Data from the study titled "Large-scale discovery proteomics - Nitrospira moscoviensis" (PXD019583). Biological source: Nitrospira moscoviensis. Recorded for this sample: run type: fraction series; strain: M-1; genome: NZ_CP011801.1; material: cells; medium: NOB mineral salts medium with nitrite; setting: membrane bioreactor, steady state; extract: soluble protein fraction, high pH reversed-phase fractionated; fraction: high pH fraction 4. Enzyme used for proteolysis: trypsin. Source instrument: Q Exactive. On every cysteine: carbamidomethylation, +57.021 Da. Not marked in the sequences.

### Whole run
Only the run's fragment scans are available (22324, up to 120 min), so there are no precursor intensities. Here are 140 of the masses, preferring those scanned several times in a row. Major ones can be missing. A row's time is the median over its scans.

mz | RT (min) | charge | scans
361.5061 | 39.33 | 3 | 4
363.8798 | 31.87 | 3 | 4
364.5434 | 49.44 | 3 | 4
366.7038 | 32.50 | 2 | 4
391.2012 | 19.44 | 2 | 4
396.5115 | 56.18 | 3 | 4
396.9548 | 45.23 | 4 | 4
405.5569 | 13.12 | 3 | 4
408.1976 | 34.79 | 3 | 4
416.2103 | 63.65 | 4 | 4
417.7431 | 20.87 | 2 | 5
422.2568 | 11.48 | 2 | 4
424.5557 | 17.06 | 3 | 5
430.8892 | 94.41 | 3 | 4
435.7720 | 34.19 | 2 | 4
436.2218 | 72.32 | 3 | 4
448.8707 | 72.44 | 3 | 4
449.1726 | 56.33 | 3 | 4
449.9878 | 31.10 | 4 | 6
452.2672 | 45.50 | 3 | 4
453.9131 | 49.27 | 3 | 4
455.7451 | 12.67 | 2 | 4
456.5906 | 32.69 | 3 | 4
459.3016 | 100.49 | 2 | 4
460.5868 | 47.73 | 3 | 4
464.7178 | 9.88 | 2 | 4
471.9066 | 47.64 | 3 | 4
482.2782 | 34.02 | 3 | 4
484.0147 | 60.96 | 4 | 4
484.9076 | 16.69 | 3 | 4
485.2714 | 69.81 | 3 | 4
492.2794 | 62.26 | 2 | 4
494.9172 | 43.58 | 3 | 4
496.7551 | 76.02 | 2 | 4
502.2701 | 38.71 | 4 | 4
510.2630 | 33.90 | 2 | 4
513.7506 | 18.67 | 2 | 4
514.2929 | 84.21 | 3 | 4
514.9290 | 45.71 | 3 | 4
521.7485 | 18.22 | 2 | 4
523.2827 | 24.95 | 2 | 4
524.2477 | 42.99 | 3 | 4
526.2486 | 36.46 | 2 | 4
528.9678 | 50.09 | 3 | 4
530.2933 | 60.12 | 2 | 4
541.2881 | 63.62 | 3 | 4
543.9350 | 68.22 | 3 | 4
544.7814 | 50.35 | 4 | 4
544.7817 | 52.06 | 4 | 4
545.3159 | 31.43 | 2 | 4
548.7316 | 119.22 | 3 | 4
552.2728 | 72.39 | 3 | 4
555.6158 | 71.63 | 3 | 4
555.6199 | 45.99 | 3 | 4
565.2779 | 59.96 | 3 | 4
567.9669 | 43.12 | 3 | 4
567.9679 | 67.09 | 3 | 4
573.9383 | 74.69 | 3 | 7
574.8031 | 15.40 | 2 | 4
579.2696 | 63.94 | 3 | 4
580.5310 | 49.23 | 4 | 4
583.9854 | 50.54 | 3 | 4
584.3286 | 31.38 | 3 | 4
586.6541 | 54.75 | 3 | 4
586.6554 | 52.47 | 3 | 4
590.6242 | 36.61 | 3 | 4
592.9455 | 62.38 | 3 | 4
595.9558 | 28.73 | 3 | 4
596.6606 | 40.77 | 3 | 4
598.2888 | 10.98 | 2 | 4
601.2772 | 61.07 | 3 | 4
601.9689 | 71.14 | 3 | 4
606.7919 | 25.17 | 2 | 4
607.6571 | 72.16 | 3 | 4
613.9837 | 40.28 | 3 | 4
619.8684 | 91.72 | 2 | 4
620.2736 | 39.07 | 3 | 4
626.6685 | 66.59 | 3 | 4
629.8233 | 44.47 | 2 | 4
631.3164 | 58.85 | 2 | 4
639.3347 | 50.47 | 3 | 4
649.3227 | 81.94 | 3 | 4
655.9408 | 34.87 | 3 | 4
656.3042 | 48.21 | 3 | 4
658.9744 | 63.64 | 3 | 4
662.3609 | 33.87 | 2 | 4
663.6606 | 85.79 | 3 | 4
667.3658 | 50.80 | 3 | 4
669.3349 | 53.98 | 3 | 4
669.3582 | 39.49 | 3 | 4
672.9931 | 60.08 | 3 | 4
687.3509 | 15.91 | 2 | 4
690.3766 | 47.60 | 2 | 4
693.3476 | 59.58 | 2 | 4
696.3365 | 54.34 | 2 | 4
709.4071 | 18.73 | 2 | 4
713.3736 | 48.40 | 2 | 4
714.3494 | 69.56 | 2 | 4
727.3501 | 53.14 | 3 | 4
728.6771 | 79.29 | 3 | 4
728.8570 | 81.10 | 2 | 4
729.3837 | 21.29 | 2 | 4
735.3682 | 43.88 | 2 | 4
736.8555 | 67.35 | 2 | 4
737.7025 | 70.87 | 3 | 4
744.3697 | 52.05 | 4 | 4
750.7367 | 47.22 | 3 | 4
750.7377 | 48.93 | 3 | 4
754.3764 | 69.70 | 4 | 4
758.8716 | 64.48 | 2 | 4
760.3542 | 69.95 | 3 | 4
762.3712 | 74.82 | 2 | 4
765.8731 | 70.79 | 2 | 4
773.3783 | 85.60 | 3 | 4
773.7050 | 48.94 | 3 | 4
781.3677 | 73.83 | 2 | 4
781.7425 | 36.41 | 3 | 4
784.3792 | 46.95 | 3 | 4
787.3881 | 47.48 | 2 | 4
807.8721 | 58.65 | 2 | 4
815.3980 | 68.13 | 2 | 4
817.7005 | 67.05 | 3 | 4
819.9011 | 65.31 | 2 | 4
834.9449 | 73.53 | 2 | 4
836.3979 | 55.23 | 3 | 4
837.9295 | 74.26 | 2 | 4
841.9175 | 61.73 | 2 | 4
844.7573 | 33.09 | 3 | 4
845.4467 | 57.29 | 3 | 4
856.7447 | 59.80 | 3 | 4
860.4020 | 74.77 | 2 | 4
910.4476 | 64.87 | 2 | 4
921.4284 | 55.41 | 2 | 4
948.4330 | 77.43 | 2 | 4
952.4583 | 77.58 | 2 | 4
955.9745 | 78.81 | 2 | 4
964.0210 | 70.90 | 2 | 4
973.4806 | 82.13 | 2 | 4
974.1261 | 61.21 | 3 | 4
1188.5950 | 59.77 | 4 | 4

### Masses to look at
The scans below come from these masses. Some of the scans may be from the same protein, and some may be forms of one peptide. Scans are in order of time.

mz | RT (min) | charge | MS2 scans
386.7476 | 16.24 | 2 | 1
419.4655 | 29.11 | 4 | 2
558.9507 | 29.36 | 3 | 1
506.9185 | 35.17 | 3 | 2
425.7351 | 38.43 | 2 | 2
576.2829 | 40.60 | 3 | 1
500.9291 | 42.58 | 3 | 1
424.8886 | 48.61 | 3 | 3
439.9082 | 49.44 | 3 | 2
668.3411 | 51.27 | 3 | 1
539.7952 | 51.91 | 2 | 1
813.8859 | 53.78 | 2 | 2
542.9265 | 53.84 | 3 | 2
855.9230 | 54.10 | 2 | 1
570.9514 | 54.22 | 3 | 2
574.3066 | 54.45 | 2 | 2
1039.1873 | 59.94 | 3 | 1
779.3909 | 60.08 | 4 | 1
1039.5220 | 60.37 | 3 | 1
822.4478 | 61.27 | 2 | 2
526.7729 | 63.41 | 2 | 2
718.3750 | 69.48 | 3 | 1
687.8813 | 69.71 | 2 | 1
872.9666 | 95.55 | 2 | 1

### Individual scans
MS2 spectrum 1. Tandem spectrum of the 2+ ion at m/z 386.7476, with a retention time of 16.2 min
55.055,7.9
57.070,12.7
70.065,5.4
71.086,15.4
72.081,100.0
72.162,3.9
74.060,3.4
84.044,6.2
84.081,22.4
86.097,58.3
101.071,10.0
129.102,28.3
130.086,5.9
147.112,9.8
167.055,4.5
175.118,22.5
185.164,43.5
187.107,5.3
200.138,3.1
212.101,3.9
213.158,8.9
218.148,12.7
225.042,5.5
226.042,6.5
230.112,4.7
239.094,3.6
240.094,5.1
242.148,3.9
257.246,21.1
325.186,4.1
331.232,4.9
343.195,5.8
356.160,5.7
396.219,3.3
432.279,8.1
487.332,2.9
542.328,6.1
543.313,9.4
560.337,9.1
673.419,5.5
Top candidate: VLQTLAK
Conf.: 99%
Identified fragments: 72.081 [immonium V]; 74.060 [immonium T]; 84.044 [immonium Q-17]; 84.081 [immonium K-17]; 86.097 [immonium L/I]; 101.071 [immonium Q]; 129.102 [y1-18]; 130.086 [y1-17]; 147.112 [y1]; 185.164 [a2]; 200.138 [y2-18]; 212.101 [internal-QT-18]; 213.158 [b2]; 218.148 [y2]; 230.112 [internal-QT]; 242.148 [internal-LQ]; 325.186 [internal-LQT-18]; 331.232 [y3]; 343.195 [internal-LQT]; 432.279 [y4]; 542.328 [y5-18]; 543.313 [y5-17]; 560.337 [y5]; 673.419 [y6]

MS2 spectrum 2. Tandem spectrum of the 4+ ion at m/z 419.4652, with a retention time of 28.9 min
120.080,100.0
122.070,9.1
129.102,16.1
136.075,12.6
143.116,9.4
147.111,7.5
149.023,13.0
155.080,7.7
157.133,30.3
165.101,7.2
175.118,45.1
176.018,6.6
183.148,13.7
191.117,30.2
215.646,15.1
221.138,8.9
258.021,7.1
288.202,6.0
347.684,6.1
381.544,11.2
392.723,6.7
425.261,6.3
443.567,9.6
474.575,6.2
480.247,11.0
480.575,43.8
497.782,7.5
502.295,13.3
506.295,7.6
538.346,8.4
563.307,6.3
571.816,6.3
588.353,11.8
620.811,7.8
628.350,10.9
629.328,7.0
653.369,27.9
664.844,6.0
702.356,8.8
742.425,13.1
Top candidate: AFQADMARPQEVRR
Conf.: 99%
Identified fragments: 120.080 [immonium F]; 175.118 [y1]; 191.117 [a2]; 215.646 [y3^2]; 381.544 [y9^3]; 392.723 [y6^2]; 443.567 [y11^3]; 497.782 [y8-17^2]; 506.295 [y8^2]; 563.307 [y9-17^2]; 571.816 [y9^2]; 620.811 [y10-17^2]; 629.328 [y10^2]; 664.844 [y11^2]

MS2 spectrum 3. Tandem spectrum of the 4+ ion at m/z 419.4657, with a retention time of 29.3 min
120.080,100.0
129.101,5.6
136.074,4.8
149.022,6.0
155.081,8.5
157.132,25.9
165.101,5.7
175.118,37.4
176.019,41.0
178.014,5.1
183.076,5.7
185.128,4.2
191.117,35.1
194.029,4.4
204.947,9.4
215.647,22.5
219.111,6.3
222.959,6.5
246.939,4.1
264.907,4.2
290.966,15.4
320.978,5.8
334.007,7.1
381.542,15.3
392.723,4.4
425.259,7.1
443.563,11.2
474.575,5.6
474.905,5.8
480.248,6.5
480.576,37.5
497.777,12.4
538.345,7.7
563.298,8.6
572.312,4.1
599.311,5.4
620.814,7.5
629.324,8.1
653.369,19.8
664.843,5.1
Same precursor as scan 2 and at about the same time. Shared peaks include scan 2's y1, y3^2, y6^2, y9^3, y10^2, y11^2 and y11^3.
Top candidate: AFQADMARPQEVRR
Conf.: 99%
Identified fragments: 120.080 [immonium F]; 175.118 [y1]; 191.117 [a2]; 215.647 [y3^2]; 219.111 [b2]; 381.542 [y9^3]; 392.723 [y6^2]; 443.563 [y11^3]; 497.777 [y8-17^2]; 563.298 [y9-17^2]; 620.814 [y10-17^2]; 629.324 [y10^2]; 664.843 [y11^2]

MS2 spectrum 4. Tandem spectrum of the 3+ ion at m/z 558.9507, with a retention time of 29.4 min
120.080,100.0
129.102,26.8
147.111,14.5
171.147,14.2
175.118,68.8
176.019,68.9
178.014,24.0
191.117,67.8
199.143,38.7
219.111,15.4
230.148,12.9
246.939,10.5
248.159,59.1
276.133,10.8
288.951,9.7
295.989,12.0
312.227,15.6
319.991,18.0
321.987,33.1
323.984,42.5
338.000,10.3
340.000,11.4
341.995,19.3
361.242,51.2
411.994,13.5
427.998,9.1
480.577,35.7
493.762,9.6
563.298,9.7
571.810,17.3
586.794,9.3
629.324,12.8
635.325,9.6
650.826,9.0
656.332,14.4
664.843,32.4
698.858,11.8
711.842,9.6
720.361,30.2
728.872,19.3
The same neutral mass as scan 2, in a different charge state and at about the same time. Shared peaks include that scan's y1, y9^2, y10^2 and y11^2.
Top candidate: AFQADMARPQEVRR
Conf.: 90%
Identified fragments: 120.080 [immonium F]; 175.118 [y1]; 191.117 [a2]; 219.111 [b2]; 563.298 [y9-17^2]; 571.810 [y9^2]; 629.324 [y10^2]; 656.332 [y11-17^2]; 664.843 [y11^2]; 720.361 [y12-17^2]; 728.872 [y12^2]

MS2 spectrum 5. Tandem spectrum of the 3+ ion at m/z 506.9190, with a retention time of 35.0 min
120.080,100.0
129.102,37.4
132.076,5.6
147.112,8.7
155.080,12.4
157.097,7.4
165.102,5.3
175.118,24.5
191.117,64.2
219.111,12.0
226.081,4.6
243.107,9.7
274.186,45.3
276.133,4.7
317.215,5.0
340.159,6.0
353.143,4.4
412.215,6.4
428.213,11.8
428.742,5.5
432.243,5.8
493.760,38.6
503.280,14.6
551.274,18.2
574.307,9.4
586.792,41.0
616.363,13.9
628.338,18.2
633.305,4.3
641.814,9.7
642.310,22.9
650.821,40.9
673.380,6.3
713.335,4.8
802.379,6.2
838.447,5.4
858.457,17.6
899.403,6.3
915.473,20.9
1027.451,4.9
Against scan 4, the neutral mass is about 156.10 Da lighter. Recurring here: that scan's b2 and y1. Shifted by that mass, divided by the ion's charge: that scan's y9^2 to 493.760 (y8^2 here), y10^2 to 551.274 (y9^2 here), y11^2 to 586.792 (y10^2 here), y12^2 to 650.821 (y11^2 here).
Top candidate: AFQADMARPQEVR
Conf.: 99%
Identified fragments: 120.080 [immonium F]; 175.118 [y1]; 191.117 [a2]; 219.111 [b2]; 274.186 [y2]; 276.133 [internal-FQ]; 493.760 [y8^2]; 551.274 [y9^2]; 586.792 [y10^2]; 628.338 [y5]; 641.814 [y11-18^2]; 642.310 [y11-17^2]; 650.821 [y11^2]; 838.447 [y7-17]
Likely interfering peptide: GVNQLADAVK [z=2] - 147.112 [y1]; 157.097 [b2]; 317.215 [y3]; 432.243 [y4]; 503.280 [y5]; 616.363 [y6]; 858.457 [y8]

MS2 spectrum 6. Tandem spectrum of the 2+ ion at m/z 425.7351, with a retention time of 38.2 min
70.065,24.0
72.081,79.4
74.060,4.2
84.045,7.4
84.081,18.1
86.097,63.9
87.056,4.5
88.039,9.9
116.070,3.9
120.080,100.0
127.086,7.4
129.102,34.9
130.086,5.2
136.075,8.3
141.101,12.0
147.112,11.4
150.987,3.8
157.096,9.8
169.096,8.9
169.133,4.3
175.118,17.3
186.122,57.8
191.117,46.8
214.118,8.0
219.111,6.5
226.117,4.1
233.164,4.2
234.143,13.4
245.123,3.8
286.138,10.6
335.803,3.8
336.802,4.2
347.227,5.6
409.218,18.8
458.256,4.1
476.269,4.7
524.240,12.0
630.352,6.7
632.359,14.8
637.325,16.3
Top candidate: AFGVELSK
Conf.: 99%
Identified fragments: 72.081 [immonium V]; 84.045 [immonium E-18]; 84.081 [immonium K-17]; 86.097 [immonium L/I]; 120.080 [immonium F]; 129.102 [y1-18]; 130.086 [y1-17]; 147.112 [y1]; 157.096 [internal-GV]; 191.117 [a2]; 219.111 [b2]; 234.143 [y2]; 286.138 [internal-GVE]; 347.227 [y3]; 458.256 [y4-18]; 476.269 [y4]; 632.359 [y6]

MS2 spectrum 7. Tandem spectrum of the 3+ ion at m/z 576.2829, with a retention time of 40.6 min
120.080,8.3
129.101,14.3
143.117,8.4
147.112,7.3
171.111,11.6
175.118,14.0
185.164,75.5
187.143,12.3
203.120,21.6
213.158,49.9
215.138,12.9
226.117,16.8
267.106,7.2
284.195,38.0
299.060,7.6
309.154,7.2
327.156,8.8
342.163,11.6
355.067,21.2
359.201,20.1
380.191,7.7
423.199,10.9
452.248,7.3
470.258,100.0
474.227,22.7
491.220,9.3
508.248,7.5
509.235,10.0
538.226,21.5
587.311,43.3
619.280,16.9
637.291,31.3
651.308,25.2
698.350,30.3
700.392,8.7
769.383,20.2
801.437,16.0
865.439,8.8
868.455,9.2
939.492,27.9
Top candidate: EIHEQPQTILDTM[Oxidation]R
Conf.: 99%
Identified fragments: 175.118 [y1]; 215.138 [a2]; 359.201 [y3-64]; 380.191 [b3]; 423.199 [y3]; 474.227 [y4-64]; 491.220 [b4-18]; 508.248 [internal-IHEQ]; 509.235 [b4]; 538.226 [y4]; 587.311 [y5-64]; 619.280 [b5-18]; 637.291 [b5]; 651.308 [y5]; 700.392 [y6-64]; 801.437 [y7-64]; 865.439 [y7]
Likely interfering peptide: VIAVAPMPPEK [z=2] - 147.112 [y1]; 213.158 [b2]; 284.195 [b3]; 470.258 [y4]; 698.350 [y6]; 769.383 [y7]; 868.455 [y8]; 939.492 [y9]

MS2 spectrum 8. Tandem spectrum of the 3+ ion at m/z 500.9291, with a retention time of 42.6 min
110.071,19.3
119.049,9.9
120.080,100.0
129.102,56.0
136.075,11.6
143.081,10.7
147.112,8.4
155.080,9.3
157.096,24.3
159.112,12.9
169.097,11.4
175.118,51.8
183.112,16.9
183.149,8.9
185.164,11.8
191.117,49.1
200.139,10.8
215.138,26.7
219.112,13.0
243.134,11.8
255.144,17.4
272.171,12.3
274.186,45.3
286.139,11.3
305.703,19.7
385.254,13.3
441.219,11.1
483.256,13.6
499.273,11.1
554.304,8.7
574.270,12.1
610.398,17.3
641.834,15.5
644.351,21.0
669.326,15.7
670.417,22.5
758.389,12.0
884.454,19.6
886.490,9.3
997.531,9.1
Compared with scan 6, this peptide measures about 650.31 Da heavier. Shared peaks include scan 6's b2. Shifted by that mass: that scan's y2 to 884.454 (y7 here), y3 to 997.531 (y8 here).
Top candidate: AFGVELSKDIHER
Conf.: 99%
Identified fragments: 110.071 [immonium H]; 120.080 [immonium F]; 129.102 [internal-GV-28]; 157.096 [internal-GV]; 175.118 [y1]; 191.117 [a2]; 215.138 [internal-EL-28]; 219.112 [b2]; 243.134 [internal-EL]; 286.139 [internal-GVE]; 441.219 [y3]; 499.273 [y8^2]; 554.304 [y4]; 641.834 [y11^2]; 669.326 [y5]; 884.454 [y7]; 997.531 [y8]

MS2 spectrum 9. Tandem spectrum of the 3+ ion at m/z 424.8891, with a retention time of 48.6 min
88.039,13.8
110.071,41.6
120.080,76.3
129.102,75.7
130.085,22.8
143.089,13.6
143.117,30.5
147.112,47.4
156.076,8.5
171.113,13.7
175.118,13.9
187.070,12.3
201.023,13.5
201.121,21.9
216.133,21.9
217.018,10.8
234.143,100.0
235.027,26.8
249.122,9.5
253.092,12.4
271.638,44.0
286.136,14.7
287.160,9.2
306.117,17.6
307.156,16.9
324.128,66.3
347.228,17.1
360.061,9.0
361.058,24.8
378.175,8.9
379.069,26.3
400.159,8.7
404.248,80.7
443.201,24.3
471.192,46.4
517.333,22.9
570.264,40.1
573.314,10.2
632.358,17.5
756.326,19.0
Top candidate: ADHFVADLGLSK
Conf.: 99%
Identified fragments: 88.039 [immonium D]; 110.071 [immonium H]; 120.080 [immonium F]; 129.102 [y1-18]; 130.085 [y1-17]; 143.117 [internal-VA-28]; 147.112 [y1]; 171.113 [internal-VA]; 187.070 [b2]; 201.121 [internal-LS]; 216.133 [y2-18]; 234.143 [y2]; 253.092 [internal-DH]; 286.136 [internal-VAD]; 306.117 [b3-18]; 324.128 [b3]; 347.228 [y3]; 400.159 [internal-DHF]; 404.248 [y4]; 443.201 [a4]; 471.192 [b4]; 517.333 [y5]; 570.264 [b5]; 632.358 [y6]; 756.326 [b7]

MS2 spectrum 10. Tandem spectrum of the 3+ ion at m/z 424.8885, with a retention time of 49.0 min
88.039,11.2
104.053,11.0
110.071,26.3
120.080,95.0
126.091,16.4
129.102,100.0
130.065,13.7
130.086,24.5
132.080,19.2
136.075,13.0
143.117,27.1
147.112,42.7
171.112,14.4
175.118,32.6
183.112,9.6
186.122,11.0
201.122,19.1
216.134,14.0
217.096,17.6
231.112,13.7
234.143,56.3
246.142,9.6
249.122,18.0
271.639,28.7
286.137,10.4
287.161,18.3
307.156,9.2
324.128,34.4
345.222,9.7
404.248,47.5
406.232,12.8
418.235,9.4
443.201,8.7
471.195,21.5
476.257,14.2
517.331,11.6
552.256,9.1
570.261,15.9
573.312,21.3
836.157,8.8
Same precursor as scan 9 and at about the same time. Shared peaks include scan 9's b3, b4, b5, y1, y2, y4 and y5.
Top candidate: ADHFVADLGLSK
Conf.: 99%
Identified fragments: 88.039 [immonium D]; 110.071 [immonium H]; 120.080 [immonium F]; 129.102 [y1-18]; 130.086 [y1-17]; 143.117 [internal-VA-28]; 147.112 [y1]; 171.112 [internal-VA]; 183.112 [internal-LS-18]; 201.122 [internal-LS]; 216.134 [y2-18]; 234.143 [y2]; 286.137 [internal-VAD]; 324.128 [b3]; 404.248 [y4]; 443.201 [a4]; 471.195 [b4]; 517.331 [y5]; 552.256 [b5-18]; 570.261 [b5]

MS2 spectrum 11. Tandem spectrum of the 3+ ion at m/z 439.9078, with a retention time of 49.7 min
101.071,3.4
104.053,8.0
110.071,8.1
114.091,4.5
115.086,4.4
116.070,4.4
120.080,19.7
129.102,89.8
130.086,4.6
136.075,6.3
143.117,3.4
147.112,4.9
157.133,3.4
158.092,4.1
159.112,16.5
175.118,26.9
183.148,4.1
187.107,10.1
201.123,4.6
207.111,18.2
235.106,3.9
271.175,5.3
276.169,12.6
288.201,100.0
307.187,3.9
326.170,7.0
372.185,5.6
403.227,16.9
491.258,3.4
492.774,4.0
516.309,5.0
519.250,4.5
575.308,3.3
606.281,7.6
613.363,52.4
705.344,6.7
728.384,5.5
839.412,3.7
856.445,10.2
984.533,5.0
Top candidate: VSFKQDPLDIR
Conf.: 99%
Identified fragments: 101.071 [immonium Q]; 120.080 [immonium F]; 158.092 [y1-17]; 159.112 [a2]; 175.118 [y1]; 187.107 [b2]; 207.111 [internal-SF-28]; 235.106 [internal-SF]; 271.175 [y2-17]; 276.169 [internal-FK]; 288.201 [y2]; 307.187 [y5^2]; 326.170 [internal-DPL]; 372.185 [internal-KQD]; 403.227 [y3]; 491.258 [internal-SFKQ]; 492.774 [y8^2]; 516.309 [y4]; 519.250 [internal-FKQD]; 613.363 [y5]; 705.344 [b6]; 728.384 [y6]; 839.412 [y7-17]; 856.445 [y7]; 984.533 [y8]

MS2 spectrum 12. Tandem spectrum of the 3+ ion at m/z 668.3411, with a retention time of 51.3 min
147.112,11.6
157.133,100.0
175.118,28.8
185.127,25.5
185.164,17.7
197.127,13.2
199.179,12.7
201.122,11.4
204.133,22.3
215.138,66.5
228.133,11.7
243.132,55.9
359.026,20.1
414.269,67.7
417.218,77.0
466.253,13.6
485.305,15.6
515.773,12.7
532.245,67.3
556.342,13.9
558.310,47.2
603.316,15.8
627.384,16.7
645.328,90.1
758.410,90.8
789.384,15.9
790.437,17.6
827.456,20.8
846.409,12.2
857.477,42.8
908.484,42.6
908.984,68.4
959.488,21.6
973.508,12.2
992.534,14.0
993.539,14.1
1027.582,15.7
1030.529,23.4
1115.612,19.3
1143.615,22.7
Top candidate: ENEAFAVLVFHDITELR
Conf.: 60%
Identified fragments: 175.118 [y1]; 515.773 [y8^2]; 973.508 [b9]; 1030.529 [y8]
Likely interfering peptide: AIYKRPEDGIVLIDQNR [z=3] - 185.127 [b2]; 417.218 [y3]; 532.245 [y4]; 645.328 [y5]; 758.410 [y6]; 1143.615 [b10]

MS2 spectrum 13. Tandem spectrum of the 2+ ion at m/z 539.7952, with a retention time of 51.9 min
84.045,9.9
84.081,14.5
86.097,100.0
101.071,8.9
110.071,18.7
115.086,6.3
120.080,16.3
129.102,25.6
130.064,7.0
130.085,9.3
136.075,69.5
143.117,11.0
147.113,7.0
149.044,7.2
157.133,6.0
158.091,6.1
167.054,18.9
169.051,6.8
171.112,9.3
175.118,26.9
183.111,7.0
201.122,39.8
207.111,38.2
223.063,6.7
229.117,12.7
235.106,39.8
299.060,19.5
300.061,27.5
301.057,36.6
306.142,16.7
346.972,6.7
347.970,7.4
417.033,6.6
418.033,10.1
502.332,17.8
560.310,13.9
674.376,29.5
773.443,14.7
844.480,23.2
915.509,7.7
Top candidate: YAAVGDLTLR
Conf.: 99%
Identified fragments: 86.097 [immonium L/I]; 136.075 [immonium Y]; 143.117 [internal-AV-28]; 158.091 [y1-17]; 171.112 [internal-AV]; 175.118 [y1]; 201.122 [internal-DL-28]; 207.111 [a2]; 229.117 [internal-DL]; 235.106 [b2]; 306.142 [b3]; 502.332 [y4]; 674.376 [y6]; 773.443 [y7]; 844.480 [y8]; 915.509 [y9]

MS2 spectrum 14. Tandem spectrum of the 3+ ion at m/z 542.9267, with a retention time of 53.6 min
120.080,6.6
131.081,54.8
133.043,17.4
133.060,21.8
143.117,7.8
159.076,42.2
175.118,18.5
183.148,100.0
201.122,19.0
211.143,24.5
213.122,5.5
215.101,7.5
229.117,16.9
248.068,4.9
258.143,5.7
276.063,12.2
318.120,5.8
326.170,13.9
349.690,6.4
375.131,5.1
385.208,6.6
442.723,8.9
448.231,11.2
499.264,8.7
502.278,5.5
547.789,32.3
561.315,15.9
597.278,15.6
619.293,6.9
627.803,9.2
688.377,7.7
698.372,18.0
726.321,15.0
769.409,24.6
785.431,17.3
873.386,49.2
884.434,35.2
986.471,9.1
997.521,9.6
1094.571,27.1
Top candidate: SAVDCPIDAHLCLR
Conf.: 99%
Identified fragments: 131.081 [a2]; 133.043 [immonium C(cam)]; 159.076 [b2]; 175.118 [y1]; 183.148 [internal-PI-28]; 201.122 [internal-ID-28]; 211.143 [internal-PI]; 215.101 [internal-VD]; 229.117 [internal-ID]; 248.068 [internal-DC-28]; 258.143 [b3]; 276.063 [internal-DC]; 326.170 [internal-PID]; 349.690 [y5^2]; 375.131 [internal-VDC]; 385.208 [y6^2]; 442.723 [y7^2]; 448.231 [y3]; 499.264 [y8^2]; 547.789 [y9^2]; 561.315 [y4]; 619.293 [y10-17^2]; 627.803 [y10^2]; 698.372 [y5]; 769.409 [y6]; 884.434 [y7]; 997.521 [y8]; 1094.571 [y9]

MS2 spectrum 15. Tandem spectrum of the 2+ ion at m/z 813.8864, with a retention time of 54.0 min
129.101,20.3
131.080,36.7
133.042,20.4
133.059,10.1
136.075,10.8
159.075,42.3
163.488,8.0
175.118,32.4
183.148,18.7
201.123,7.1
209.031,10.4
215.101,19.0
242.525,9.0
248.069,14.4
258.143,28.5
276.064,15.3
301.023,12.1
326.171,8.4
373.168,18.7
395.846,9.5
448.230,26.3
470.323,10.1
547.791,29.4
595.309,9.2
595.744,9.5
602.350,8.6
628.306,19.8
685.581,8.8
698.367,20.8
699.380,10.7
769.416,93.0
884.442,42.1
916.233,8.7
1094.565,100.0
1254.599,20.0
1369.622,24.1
Same neutral mass as scan 14, at another charge and at about the same time. The peaks in common include scan 14's b3, y1, y3, y5, y6, y7, y9 and y9^2.
Top candidate: SAVDCPIDAHLCLR
Conf.: 99%
Identified fragments: 131.080 [a2]; 133.042 [immonium C(cam)]; 159.075 [b2]; 175.118 [y1]; 215.101 [internal-VD]; 248.069 [internal-DC-28]; 258.143 [b3]; 276.064 [internal-DC]; 373.168 [b4]; 448.230 [y3]; 547.791 [y9^2]; 698.367 [y5]; 769.416 [y6]; 884.442 [y7]; 1094.565 [y9]; 1254.599 [y10]; 1369.622 [y11]

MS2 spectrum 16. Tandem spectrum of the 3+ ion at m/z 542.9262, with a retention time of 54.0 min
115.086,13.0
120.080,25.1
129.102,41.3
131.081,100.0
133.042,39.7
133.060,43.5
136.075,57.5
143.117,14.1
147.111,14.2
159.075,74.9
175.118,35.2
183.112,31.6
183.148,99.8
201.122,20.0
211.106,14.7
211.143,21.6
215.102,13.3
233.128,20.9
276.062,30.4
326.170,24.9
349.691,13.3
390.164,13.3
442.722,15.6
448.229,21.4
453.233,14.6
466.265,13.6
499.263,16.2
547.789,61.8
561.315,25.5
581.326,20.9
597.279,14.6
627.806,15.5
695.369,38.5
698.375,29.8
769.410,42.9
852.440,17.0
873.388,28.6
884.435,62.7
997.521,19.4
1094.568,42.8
The same neutral mass as scan 15, in a different charge state and at about the same time. The peaks in common include that scan's b2, y1, y3, y5, y6, y7, y9 and y9^2.
Top candidate: SAVDCPIDAHLCLR
Conf.: 99%
Identified fragments: 131.081 [a2]; 133.042 [immonium C(cam)]; 159.075 [b2]; 175.118 [y1]; 183.148 [internal-PI-28]; 211.143 [internal-PI]; 215.102 [internal-VD]; 276.062 [internal-DC]; 326.170 [internal-PID]; 349.691 [y5^2]; 442.722 [y7^2]; 448.229 [y3]; 499.263 [y8^2]; 547.789 [y9^2]; 561.315 [y4]; 627.806 [y10^2]; 698.375 [y5]; 769.410 [y6]; 884.435 [y7]; 997.521 [y8]; 1094.568 [y9]

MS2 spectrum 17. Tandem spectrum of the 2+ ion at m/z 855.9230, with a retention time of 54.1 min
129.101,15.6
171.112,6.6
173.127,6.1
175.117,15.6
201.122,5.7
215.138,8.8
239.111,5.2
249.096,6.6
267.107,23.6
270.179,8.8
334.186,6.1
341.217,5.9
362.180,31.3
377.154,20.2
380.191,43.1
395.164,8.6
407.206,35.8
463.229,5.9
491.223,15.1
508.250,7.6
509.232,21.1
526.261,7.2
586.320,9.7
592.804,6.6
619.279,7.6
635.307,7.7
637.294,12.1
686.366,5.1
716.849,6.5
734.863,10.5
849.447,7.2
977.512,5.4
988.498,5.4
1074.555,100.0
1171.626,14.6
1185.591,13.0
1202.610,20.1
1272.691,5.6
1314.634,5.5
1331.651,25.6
Relative to scan 7, the neutral mass is about 16.00 Da lighter. Recurring here: scan 7's b3, b4, b5 and y1. Shifted by that mass: scan 7's y3 to 407.206, y5 to 635.307, y7 to 849.447.
Top candidate: EIHEQPQTILDTMR
Conf.: 99%
Identified fragments: 175.117 [y1]; 215.138 [a2]; 239.111 [internal-HE-28]; 249.096 [internal-HE-18]; 267.107 [internal-HE]; 362.180 [b3-18]; 377.154 [internal-HEQ-18]; 380.191 [b3]; 395.164 [internal-HEQ]; 407.206 [y3]; 491.223 [b4-18]; 508.250 [internal-IHEQ]; 509.232 [b4]; 592.804 [y10-18^2]; 619.279 [b5-18]; 635.307 [y5]; 637.294 [b5]; 734.863 [y12^2]; 849.447 [y7]; 977.512 [y8]; 1074.555 [y9]; 1185.591 [y10-17]; 1202.610 [y10]; 1314.634 [y11-17]; 1331.651 [y11]

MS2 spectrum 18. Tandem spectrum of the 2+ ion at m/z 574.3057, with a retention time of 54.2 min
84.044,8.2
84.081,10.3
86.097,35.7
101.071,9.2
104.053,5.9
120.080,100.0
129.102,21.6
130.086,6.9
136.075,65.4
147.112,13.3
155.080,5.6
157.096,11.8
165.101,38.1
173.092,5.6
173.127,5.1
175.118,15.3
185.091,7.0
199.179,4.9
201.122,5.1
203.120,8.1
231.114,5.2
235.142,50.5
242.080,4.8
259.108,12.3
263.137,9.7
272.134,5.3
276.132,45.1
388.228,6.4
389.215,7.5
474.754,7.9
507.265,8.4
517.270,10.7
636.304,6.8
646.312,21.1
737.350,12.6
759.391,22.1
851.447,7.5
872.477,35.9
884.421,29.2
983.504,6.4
Top candidate: FQLIEEVNR
Conf.: 99%
Identified fragments: 84.044 [immonium E-18]; 86.097 [immonium L/I]; 101.071 [immonium Q]; 120.080 [immonium F]; 175.118 [y1]; 259.108 [b2-17]; 272.134 [y2-17]; 276.132 [b2]; 388.228 [y3]; 389.215 [b3]; 517.270 [y4]; 646.312 [y5]; 759.391 [y6]; 872.477 [y7]; 983.504 [y8-17]
Likely interfering peptide: YVFTEQGFR [z=2] - 263.137 [b2]; 507.265 [y4]; 636.304 [y5]; 737.350 [y6]; 884.421 [y7]

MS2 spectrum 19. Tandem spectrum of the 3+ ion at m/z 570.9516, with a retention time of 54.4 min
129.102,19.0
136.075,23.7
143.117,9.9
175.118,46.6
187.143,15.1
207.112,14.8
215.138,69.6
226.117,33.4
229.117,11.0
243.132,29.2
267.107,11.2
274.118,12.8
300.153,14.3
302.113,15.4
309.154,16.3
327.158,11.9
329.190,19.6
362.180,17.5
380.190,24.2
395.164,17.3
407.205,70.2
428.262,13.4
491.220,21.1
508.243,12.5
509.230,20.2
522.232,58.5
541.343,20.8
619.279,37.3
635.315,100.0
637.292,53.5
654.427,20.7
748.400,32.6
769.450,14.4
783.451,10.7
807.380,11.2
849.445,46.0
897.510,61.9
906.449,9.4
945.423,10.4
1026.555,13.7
Same neutral mass as scan 17, at another charge and at about the same time. Shared peaks include that scan's b3, b4, b5, y1, y3, y5 and y7.
Top candidate: EIHEQPQTILDTMR
Conf.: 99%
Identified fragments: 175.118 [y1]; 215.138 [a2]; 226.117 [internal-QP]; 229.117 [internal-LD]; 243.132 [b2]; 267.107 [internal-HE]; 309.154 [y5-18^2]; 362.180 [b3-18]; 380.190 [b3]; 395.164 [internal-HEQ]; 407.205 [y3]; 491.220 [b4-18]; 509.230 [b4]; 522.232 [y4]; 619.279 [b5-18]; 635.315 [y5]; 637.292 [b5]; 748.400 [y6]; 849.445 [y7]
Likely interfering peptide: LEGADILVGPR [z=2] - 300.153 [b3]; 329.190 [y3]; 428.262 [y4]; 541.343 [y5]; 654.427 [y6]; 769.450 [y7]; 897.510 [y9]; 1026.555 [y10]

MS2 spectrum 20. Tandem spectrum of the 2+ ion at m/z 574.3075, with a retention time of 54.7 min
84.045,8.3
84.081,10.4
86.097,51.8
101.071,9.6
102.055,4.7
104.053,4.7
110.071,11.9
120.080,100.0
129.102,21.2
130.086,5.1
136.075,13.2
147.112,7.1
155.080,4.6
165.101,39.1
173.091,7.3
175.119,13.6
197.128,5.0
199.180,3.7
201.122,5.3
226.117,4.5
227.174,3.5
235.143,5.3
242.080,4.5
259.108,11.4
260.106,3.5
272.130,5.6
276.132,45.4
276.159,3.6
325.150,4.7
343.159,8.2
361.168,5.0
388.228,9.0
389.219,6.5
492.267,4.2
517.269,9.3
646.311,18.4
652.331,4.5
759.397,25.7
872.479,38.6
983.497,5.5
The same precursor as scan 18 and at about the same time. Recurring here: scan 18's b2, b3, y1, y3, y4, y5, y6 and y7.
Top candidate: FQLIEEVNR
Conf.: 99%
Identified fragments: 84.045 [immonium E-18]; 86.097 [immonium L/I]; 101.071 [immonium Q]; 102.055 [immonium E]; 120.080 [immonium F]; 175.119 [y1]; 199.180 [internal-LI-28]; 227.174 [internal-LI]; 259.108 [b2-17]; 272.130 [y2-17]; 276.132 [b2]; 325.150 [internal-EVN-18]; 343.159 [internal-EVN]; 388.228 [y3]; 389.219 [b3]; 517.269 [y4]; 646.311 [y5]; 759.397 [y6]; 872.479 [y7]

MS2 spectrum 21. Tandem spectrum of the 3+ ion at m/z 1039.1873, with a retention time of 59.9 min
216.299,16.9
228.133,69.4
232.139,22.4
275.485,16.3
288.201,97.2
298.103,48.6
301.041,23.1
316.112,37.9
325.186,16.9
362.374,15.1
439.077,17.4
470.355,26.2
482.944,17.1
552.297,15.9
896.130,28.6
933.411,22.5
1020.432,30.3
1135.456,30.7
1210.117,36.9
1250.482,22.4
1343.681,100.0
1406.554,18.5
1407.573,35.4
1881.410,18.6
Top candidate: EADLPAVENHLSRPEIQQAAATGQGQDIR picked at isotope +1
Conf.: 60%
Identified fragments: 288.201 [y2]; 298.103 [b3-18]; 316.112 [b3]; 1210.117 [y22^2]; 1343.681 [y13]

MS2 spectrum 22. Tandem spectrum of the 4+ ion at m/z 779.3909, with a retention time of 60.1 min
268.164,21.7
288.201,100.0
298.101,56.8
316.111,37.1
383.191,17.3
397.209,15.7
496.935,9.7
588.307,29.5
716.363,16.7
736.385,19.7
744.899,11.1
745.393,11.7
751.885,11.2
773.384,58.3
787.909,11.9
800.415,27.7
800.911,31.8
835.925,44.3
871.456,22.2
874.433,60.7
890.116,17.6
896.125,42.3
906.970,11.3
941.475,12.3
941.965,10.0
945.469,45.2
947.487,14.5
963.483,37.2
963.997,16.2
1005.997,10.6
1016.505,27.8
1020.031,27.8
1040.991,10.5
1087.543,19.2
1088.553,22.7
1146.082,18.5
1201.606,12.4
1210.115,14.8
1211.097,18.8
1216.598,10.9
Top candidate: EADLPAVENHLSRPEIQQAAATGQGQDIR
Conf.: 99%
Identified fragments: 268.164 [internal-PAV]; 288.201 [y2]; 298.101 [b3-18]; 316.111 [b3]; 397.209 [internal-ADLP]; 588.307 [y5]; 716.363 [y6]; 773.384 [y7]; 874.433 [y8]; 896.125 [y25^3]; 941.475 [b17-18^2]; 941.965 [b17-17^2]; 945.469 [y9]; 963.483 [y18^2]; 1005.997 [b18-17^2]; 1016.505 [y10]; 1020.031 [y19^2]; 1087.543 [y11]; 1088.553 [y20^2]

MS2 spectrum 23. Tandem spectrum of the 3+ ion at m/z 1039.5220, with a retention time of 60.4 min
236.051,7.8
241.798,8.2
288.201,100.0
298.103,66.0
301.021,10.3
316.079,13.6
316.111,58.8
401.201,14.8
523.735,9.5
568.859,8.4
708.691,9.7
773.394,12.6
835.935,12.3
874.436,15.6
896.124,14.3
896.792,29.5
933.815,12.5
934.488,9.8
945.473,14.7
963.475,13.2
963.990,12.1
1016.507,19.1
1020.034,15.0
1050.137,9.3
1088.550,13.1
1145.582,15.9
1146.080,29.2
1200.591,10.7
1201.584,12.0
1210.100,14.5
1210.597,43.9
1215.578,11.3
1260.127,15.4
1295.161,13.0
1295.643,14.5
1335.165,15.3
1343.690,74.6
Top candidate: EADLPAVENHLSRPEIQQAAATGQGQDIR picked at isotope +2
Conf.: 90%
Identified fragments: 288.201 [y2]; 298.103 [b3-18]; 316.111 [b3]; 773.394 [y7]; 874.436 [y8]; 933.815 [y26^3]; 945.473 [y9]; 963.475 [y18^2]; 1016.507 [y10]; 1020.034 [y19^2]; 1088.550 [y20^2]; 1145.582 [y21^2]; 1146.080 [y21^2+i]; 1201.584 [y22-17^2]; 1210.100 [y22^2]; 1210.597 [y22^2+i]; 1295.161 [y24^2]; 1335.165 [y25-17^2]

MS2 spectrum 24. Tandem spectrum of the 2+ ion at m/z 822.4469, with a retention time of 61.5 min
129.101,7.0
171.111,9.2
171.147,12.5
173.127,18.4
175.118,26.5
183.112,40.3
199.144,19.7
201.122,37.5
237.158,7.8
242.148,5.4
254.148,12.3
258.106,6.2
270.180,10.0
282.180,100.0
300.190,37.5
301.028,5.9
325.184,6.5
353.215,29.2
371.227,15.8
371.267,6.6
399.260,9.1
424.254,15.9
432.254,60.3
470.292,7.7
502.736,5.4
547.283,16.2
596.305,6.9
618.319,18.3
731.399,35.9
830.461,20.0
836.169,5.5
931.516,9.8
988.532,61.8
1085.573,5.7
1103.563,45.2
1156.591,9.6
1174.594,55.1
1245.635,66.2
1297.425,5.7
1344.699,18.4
Top candidate: VTVVAADGTVLADSAVR
Conf.: 99%
Identified fragments: 171.111 [internal-VA]; 171.147 [internal-VV-28]; 173.127 [a2]; 175.118 [y1]; 183.112 [b2-18]; 199.144 [internal-VV]; 201.122 [b2]; 242.148 [internal-VAA]; 258.106 [internal-AAD]; 270.180 [internal-VVA]; 282.180 [b3-18]; 300.190 [b3]; 371.227 [internal-TVVA]; 399.260 [b4]; 432.254 [y4]; 470.292 [b5]; 547.283 [y5]; 618.319 [y6]; 731.399 [y7]; 830.461 [y8]; 931.516 [y9]; 988.532 [y10]; 1103.563 [y11]; 1156.591 [y12-18]; 1174.594 [y12]; 1245.635 [y13]; 1344.699 [y14]

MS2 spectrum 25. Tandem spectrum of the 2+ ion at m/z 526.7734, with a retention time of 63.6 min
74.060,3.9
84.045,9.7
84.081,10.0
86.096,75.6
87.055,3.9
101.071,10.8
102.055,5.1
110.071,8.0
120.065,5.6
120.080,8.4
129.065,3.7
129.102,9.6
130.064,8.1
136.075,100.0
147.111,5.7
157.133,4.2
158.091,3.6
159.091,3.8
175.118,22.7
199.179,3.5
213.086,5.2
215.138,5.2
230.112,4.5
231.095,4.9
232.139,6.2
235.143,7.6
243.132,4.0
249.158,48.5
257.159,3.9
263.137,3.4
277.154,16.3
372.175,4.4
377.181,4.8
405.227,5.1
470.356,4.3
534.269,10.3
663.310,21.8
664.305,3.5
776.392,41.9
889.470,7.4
Top candidate: YLLEEMVR
Conf.: 99%
Identified fragments: 84.045 [immonium E-18]; 86.096 [immonium L/I]; 102.055 [immonium E]; 136.075 [immonium Y]; 158.091 [y1-17]; 175.118 [y1]; 215.138 [internal-LE-28]; 243.132 [internal-LE]; 249.158 [a2]; 257.159 [y2-17]; 277.154 [b2]; 372.175 [internal-LEE]; 405.227 [y3]; 534.269 [y4]; 663.310 [y5]; 776.392 [y6]; 889.470 [y7]

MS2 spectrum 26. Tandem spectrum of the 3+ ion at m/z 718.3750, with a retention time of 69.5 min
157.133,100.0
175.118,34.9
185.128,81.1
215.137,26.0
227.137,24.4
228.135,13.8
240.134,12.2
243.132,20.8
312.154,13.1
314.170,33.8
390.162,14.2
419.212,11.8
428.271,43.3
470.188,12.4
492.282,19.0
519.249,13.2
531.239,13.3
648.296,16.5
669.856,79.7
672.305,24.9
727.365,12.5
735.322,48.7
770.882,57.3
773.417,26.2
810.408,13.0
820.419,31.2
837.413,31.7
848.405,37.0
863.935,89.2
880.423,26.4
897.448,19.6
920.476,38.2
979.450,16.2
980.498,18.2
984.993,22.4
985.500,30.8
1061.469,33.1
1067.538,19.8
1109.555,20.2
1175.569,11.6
Top candidate: ALELSVSDTGIGIPEQDRPR
Conf.: 99%
Identified fragments: 157.133 [a2]; 175.118 [y1]; 185.128 [b2]; 215.137 [internal-LE-28]; 228.135 [internal-GIG]; 243.132 [internal-LE]; 314.170 [b3]; 428.271 [y3]; 470.188 [internal-PEQD]; 669.856 [y12^2]; 727.365 [y13^2]; 770.882 [y14^2]; 820.419 [y15^2]; 863.935 [y16^2]; 880.423 [y7-17]; 897.448 [y7]; 920.476 [y17^2]; 984.993 [y18^2]; 985.500 [y18^2+i]

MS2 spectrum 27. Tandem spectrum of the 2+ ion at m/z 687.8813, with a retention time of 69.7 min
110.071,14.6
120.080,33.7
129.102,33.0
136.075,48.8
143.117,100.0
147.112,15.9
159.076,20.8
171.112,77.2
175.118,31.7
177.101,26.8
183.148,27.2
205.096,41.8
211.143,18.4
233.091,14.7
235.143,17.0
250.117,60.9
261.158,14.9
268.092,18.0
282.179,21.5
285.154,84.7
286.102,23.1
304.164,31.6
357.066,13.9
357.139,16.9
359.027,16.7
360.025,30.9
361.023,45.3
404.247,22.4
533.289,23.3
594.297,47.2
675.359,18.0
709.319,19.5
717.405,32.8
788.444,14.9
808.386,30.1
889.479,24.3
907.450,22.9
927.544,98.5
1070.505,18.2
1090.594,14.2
Top candidate: GINYPIALEGSLK
Conf.: 99%
Identified fragments: 129.102 [y1-18]; 136.075 [immonium Y]; 143.117 [a2]; 147.112 [y1]; 171.112 [b2]; 183.148 [internal-PI-28]; 211.143 [internal-PI]; 282.179 [internal-PIA]; 285.154 [b3]; 404.247 [y4]; 533.289 [y5]; 717.405 [y7]; 927.544 [y9]
Likely interfering peptide: GFVYVVDSANFR [z=2] - 175.118 [y1]; 205.096 [b2]; 304.164 [b3]; 594.297 [y5]; 709.319 [y6]; 808.386 [y7]

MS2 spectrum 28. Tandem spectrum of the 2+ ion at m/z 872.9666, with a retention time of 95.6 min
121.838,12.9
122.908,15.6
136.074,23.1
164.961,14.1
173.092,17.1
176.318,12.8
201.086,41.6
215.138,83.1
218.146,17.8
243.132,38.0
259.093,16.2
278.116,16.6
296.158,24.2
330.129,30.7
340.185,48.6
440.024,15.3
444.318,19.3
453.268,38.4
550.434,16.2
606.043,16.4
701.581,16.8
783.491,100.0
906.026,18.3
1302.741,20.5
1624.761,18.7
Top candidate: EIAEEYNIPLELLAK
Conf.: 90%
Identified fragments: 136.074 [immonium Y]; 173.092 [internal-AE-28]; 201.086 [internal-AE]; 215.138 [a2]; 218.146 [y2]; 243.132 [b2]; 259.093 [internal-EE]; 296.158 [b3-18]; 330.129 [internal-AEE]; 340.185 [internal-PLE]; 444.318 [y4]; 453.268 [internal-IPLE]; 783.491 [y7]; 1302.741 [y11]

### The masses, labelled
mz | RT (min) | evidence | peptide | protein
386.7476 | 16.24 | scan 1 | VLQTLAK | Putative Transcription factor IscR (A0A0K2GIK0)
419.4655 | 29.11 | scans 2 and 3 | AFQADMARPQEVRR | Putative oxidoreductase (A0A0K2G7A5)
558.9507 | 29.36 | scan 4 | AFQADMARPQEVRR | Putative oxidoreductase (A0A0K2G7A5)
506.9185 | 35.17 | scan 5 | AFQADMARPQEVR | Putative oxidoreductase (A0A0K2G7A5)
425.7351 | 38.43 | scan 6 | AFGVELSK | Uncharacterized protein (A0A0K2GHC7)
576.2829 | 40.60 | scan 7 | EIHEQPQTILDTM[Oxidation]R | glmS
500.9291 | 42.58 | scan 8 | AFGVELSKDIHER | Uncharacterized protein (A0A0K2GHC7)
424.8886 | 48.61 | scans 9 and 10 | ADHFVADLGLSK | HIT domain-containing protein (A0A0K2G8G5)
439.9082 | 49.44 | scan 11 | VSFKQDPLDIR | histidine kinase (A0A0K2G890)
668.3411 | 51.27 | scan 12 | ENEAFAVLVFHDITELR (uncertain) | histidine kinase (A0A0K2G890), if the peptide is right
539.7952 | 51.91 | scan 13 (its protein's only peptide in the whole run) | YAAVGDLTLR | Lipid/polyisoprenoid-binding YceI-like domain-containing protein (A0A0K2GIZ7) (rests on one peptide)
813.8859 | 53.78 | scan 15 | SAVDCPIDAHLCLR | PilZ domain-containing protein (A0A0K2G9W6)
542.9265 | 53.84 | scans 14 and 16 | SAVDCPIDAHLCLR | PilZ domain-containing protein (A0A0K2G9W6)
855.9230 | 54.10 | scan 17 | EIHEQPQTILDTMR | glmS
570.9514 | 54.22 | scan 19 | EIHEQPQTILDTMR | glmS
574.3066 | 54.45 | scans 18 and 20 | FQLIEEVNR | HIT domain-containing protein (A0A0K2G8G5)
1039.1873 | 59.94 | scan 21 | EADLPAVENHLSRPEIQQAAATGQGQDIR picked at isotope +1 (uncertain) | histidine kinase (A0A0K2G890), if the peptide is right
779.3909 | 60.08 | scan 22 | EADLPAVENHLSRPEIQQAAATGQGQDIR | histidine kinase (A0A0K2G890)
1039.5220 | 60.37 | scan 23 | EADLPAVENHLSRPEIQQAAATGQGQDIR picked at isotope +2 | histidine kinase (A0A0K2G890)
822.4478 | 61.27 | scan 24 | VTVVAADGTVLADSAVR | histidine kinase (A0A0K2G890)
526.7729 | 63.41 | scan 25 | YLLEEMVR | glmS
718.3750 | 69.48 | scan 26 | ALELSVSDTGIGIPEQDRPR | histidine kinase (A0A0K2G890)
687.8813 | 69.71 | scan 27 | GINYPIALEGSLK | glmS
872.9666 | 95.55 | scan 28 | EIAEEYNIPLELLAK | Putative Transcription factor IscR (A0A0K2GIK0)

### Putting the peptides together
- Scans 1 and 28: 2 peptides of Putative Transcription factor IscR (NITMOv2_4318, A0A0K2GIK0). These scans cover residues 36-57 of its 157 residues.
- Scans 2, 3, 4 and 5: 2 peptides of Putative oxidoreductase (NITMOv2_0018, A0A0K2G7A5). These scans cover residues 60-73 of its 243 residues.
- Scans 6 and 8: 2 peptides of Uncharacterized protein (NITMOv2_3625, A0A0K2GHC7). These scans cover residues 175-187 of its 337 residues.
- Scans 7, 17, 19, 25 and 27: 3 peptides of Glutamine--fructose-6-phosphate aminotransferase [isomerizing] (glmS, A0A0K2GGT3). These scans cover residues 255-268, 313-320 and 474-486 of its 609 residues.
- Scans 9, 10, 18 and 20: 2 peptides of HIT domain-containing protein (NITMOv2_0795, A0A0K2G8G5). These scans cover residues 23-34 and 67-75 of its 149 residues.
- Scans 11, 22, 23, 24 and 26: 4 peptides of histidine kinase (NITMOv2_0714, A0A0K2G890). These scans cover residues 85-130, 439-449 and 528-547 of its 618 residues. Scans 12 and 21 may belong here too.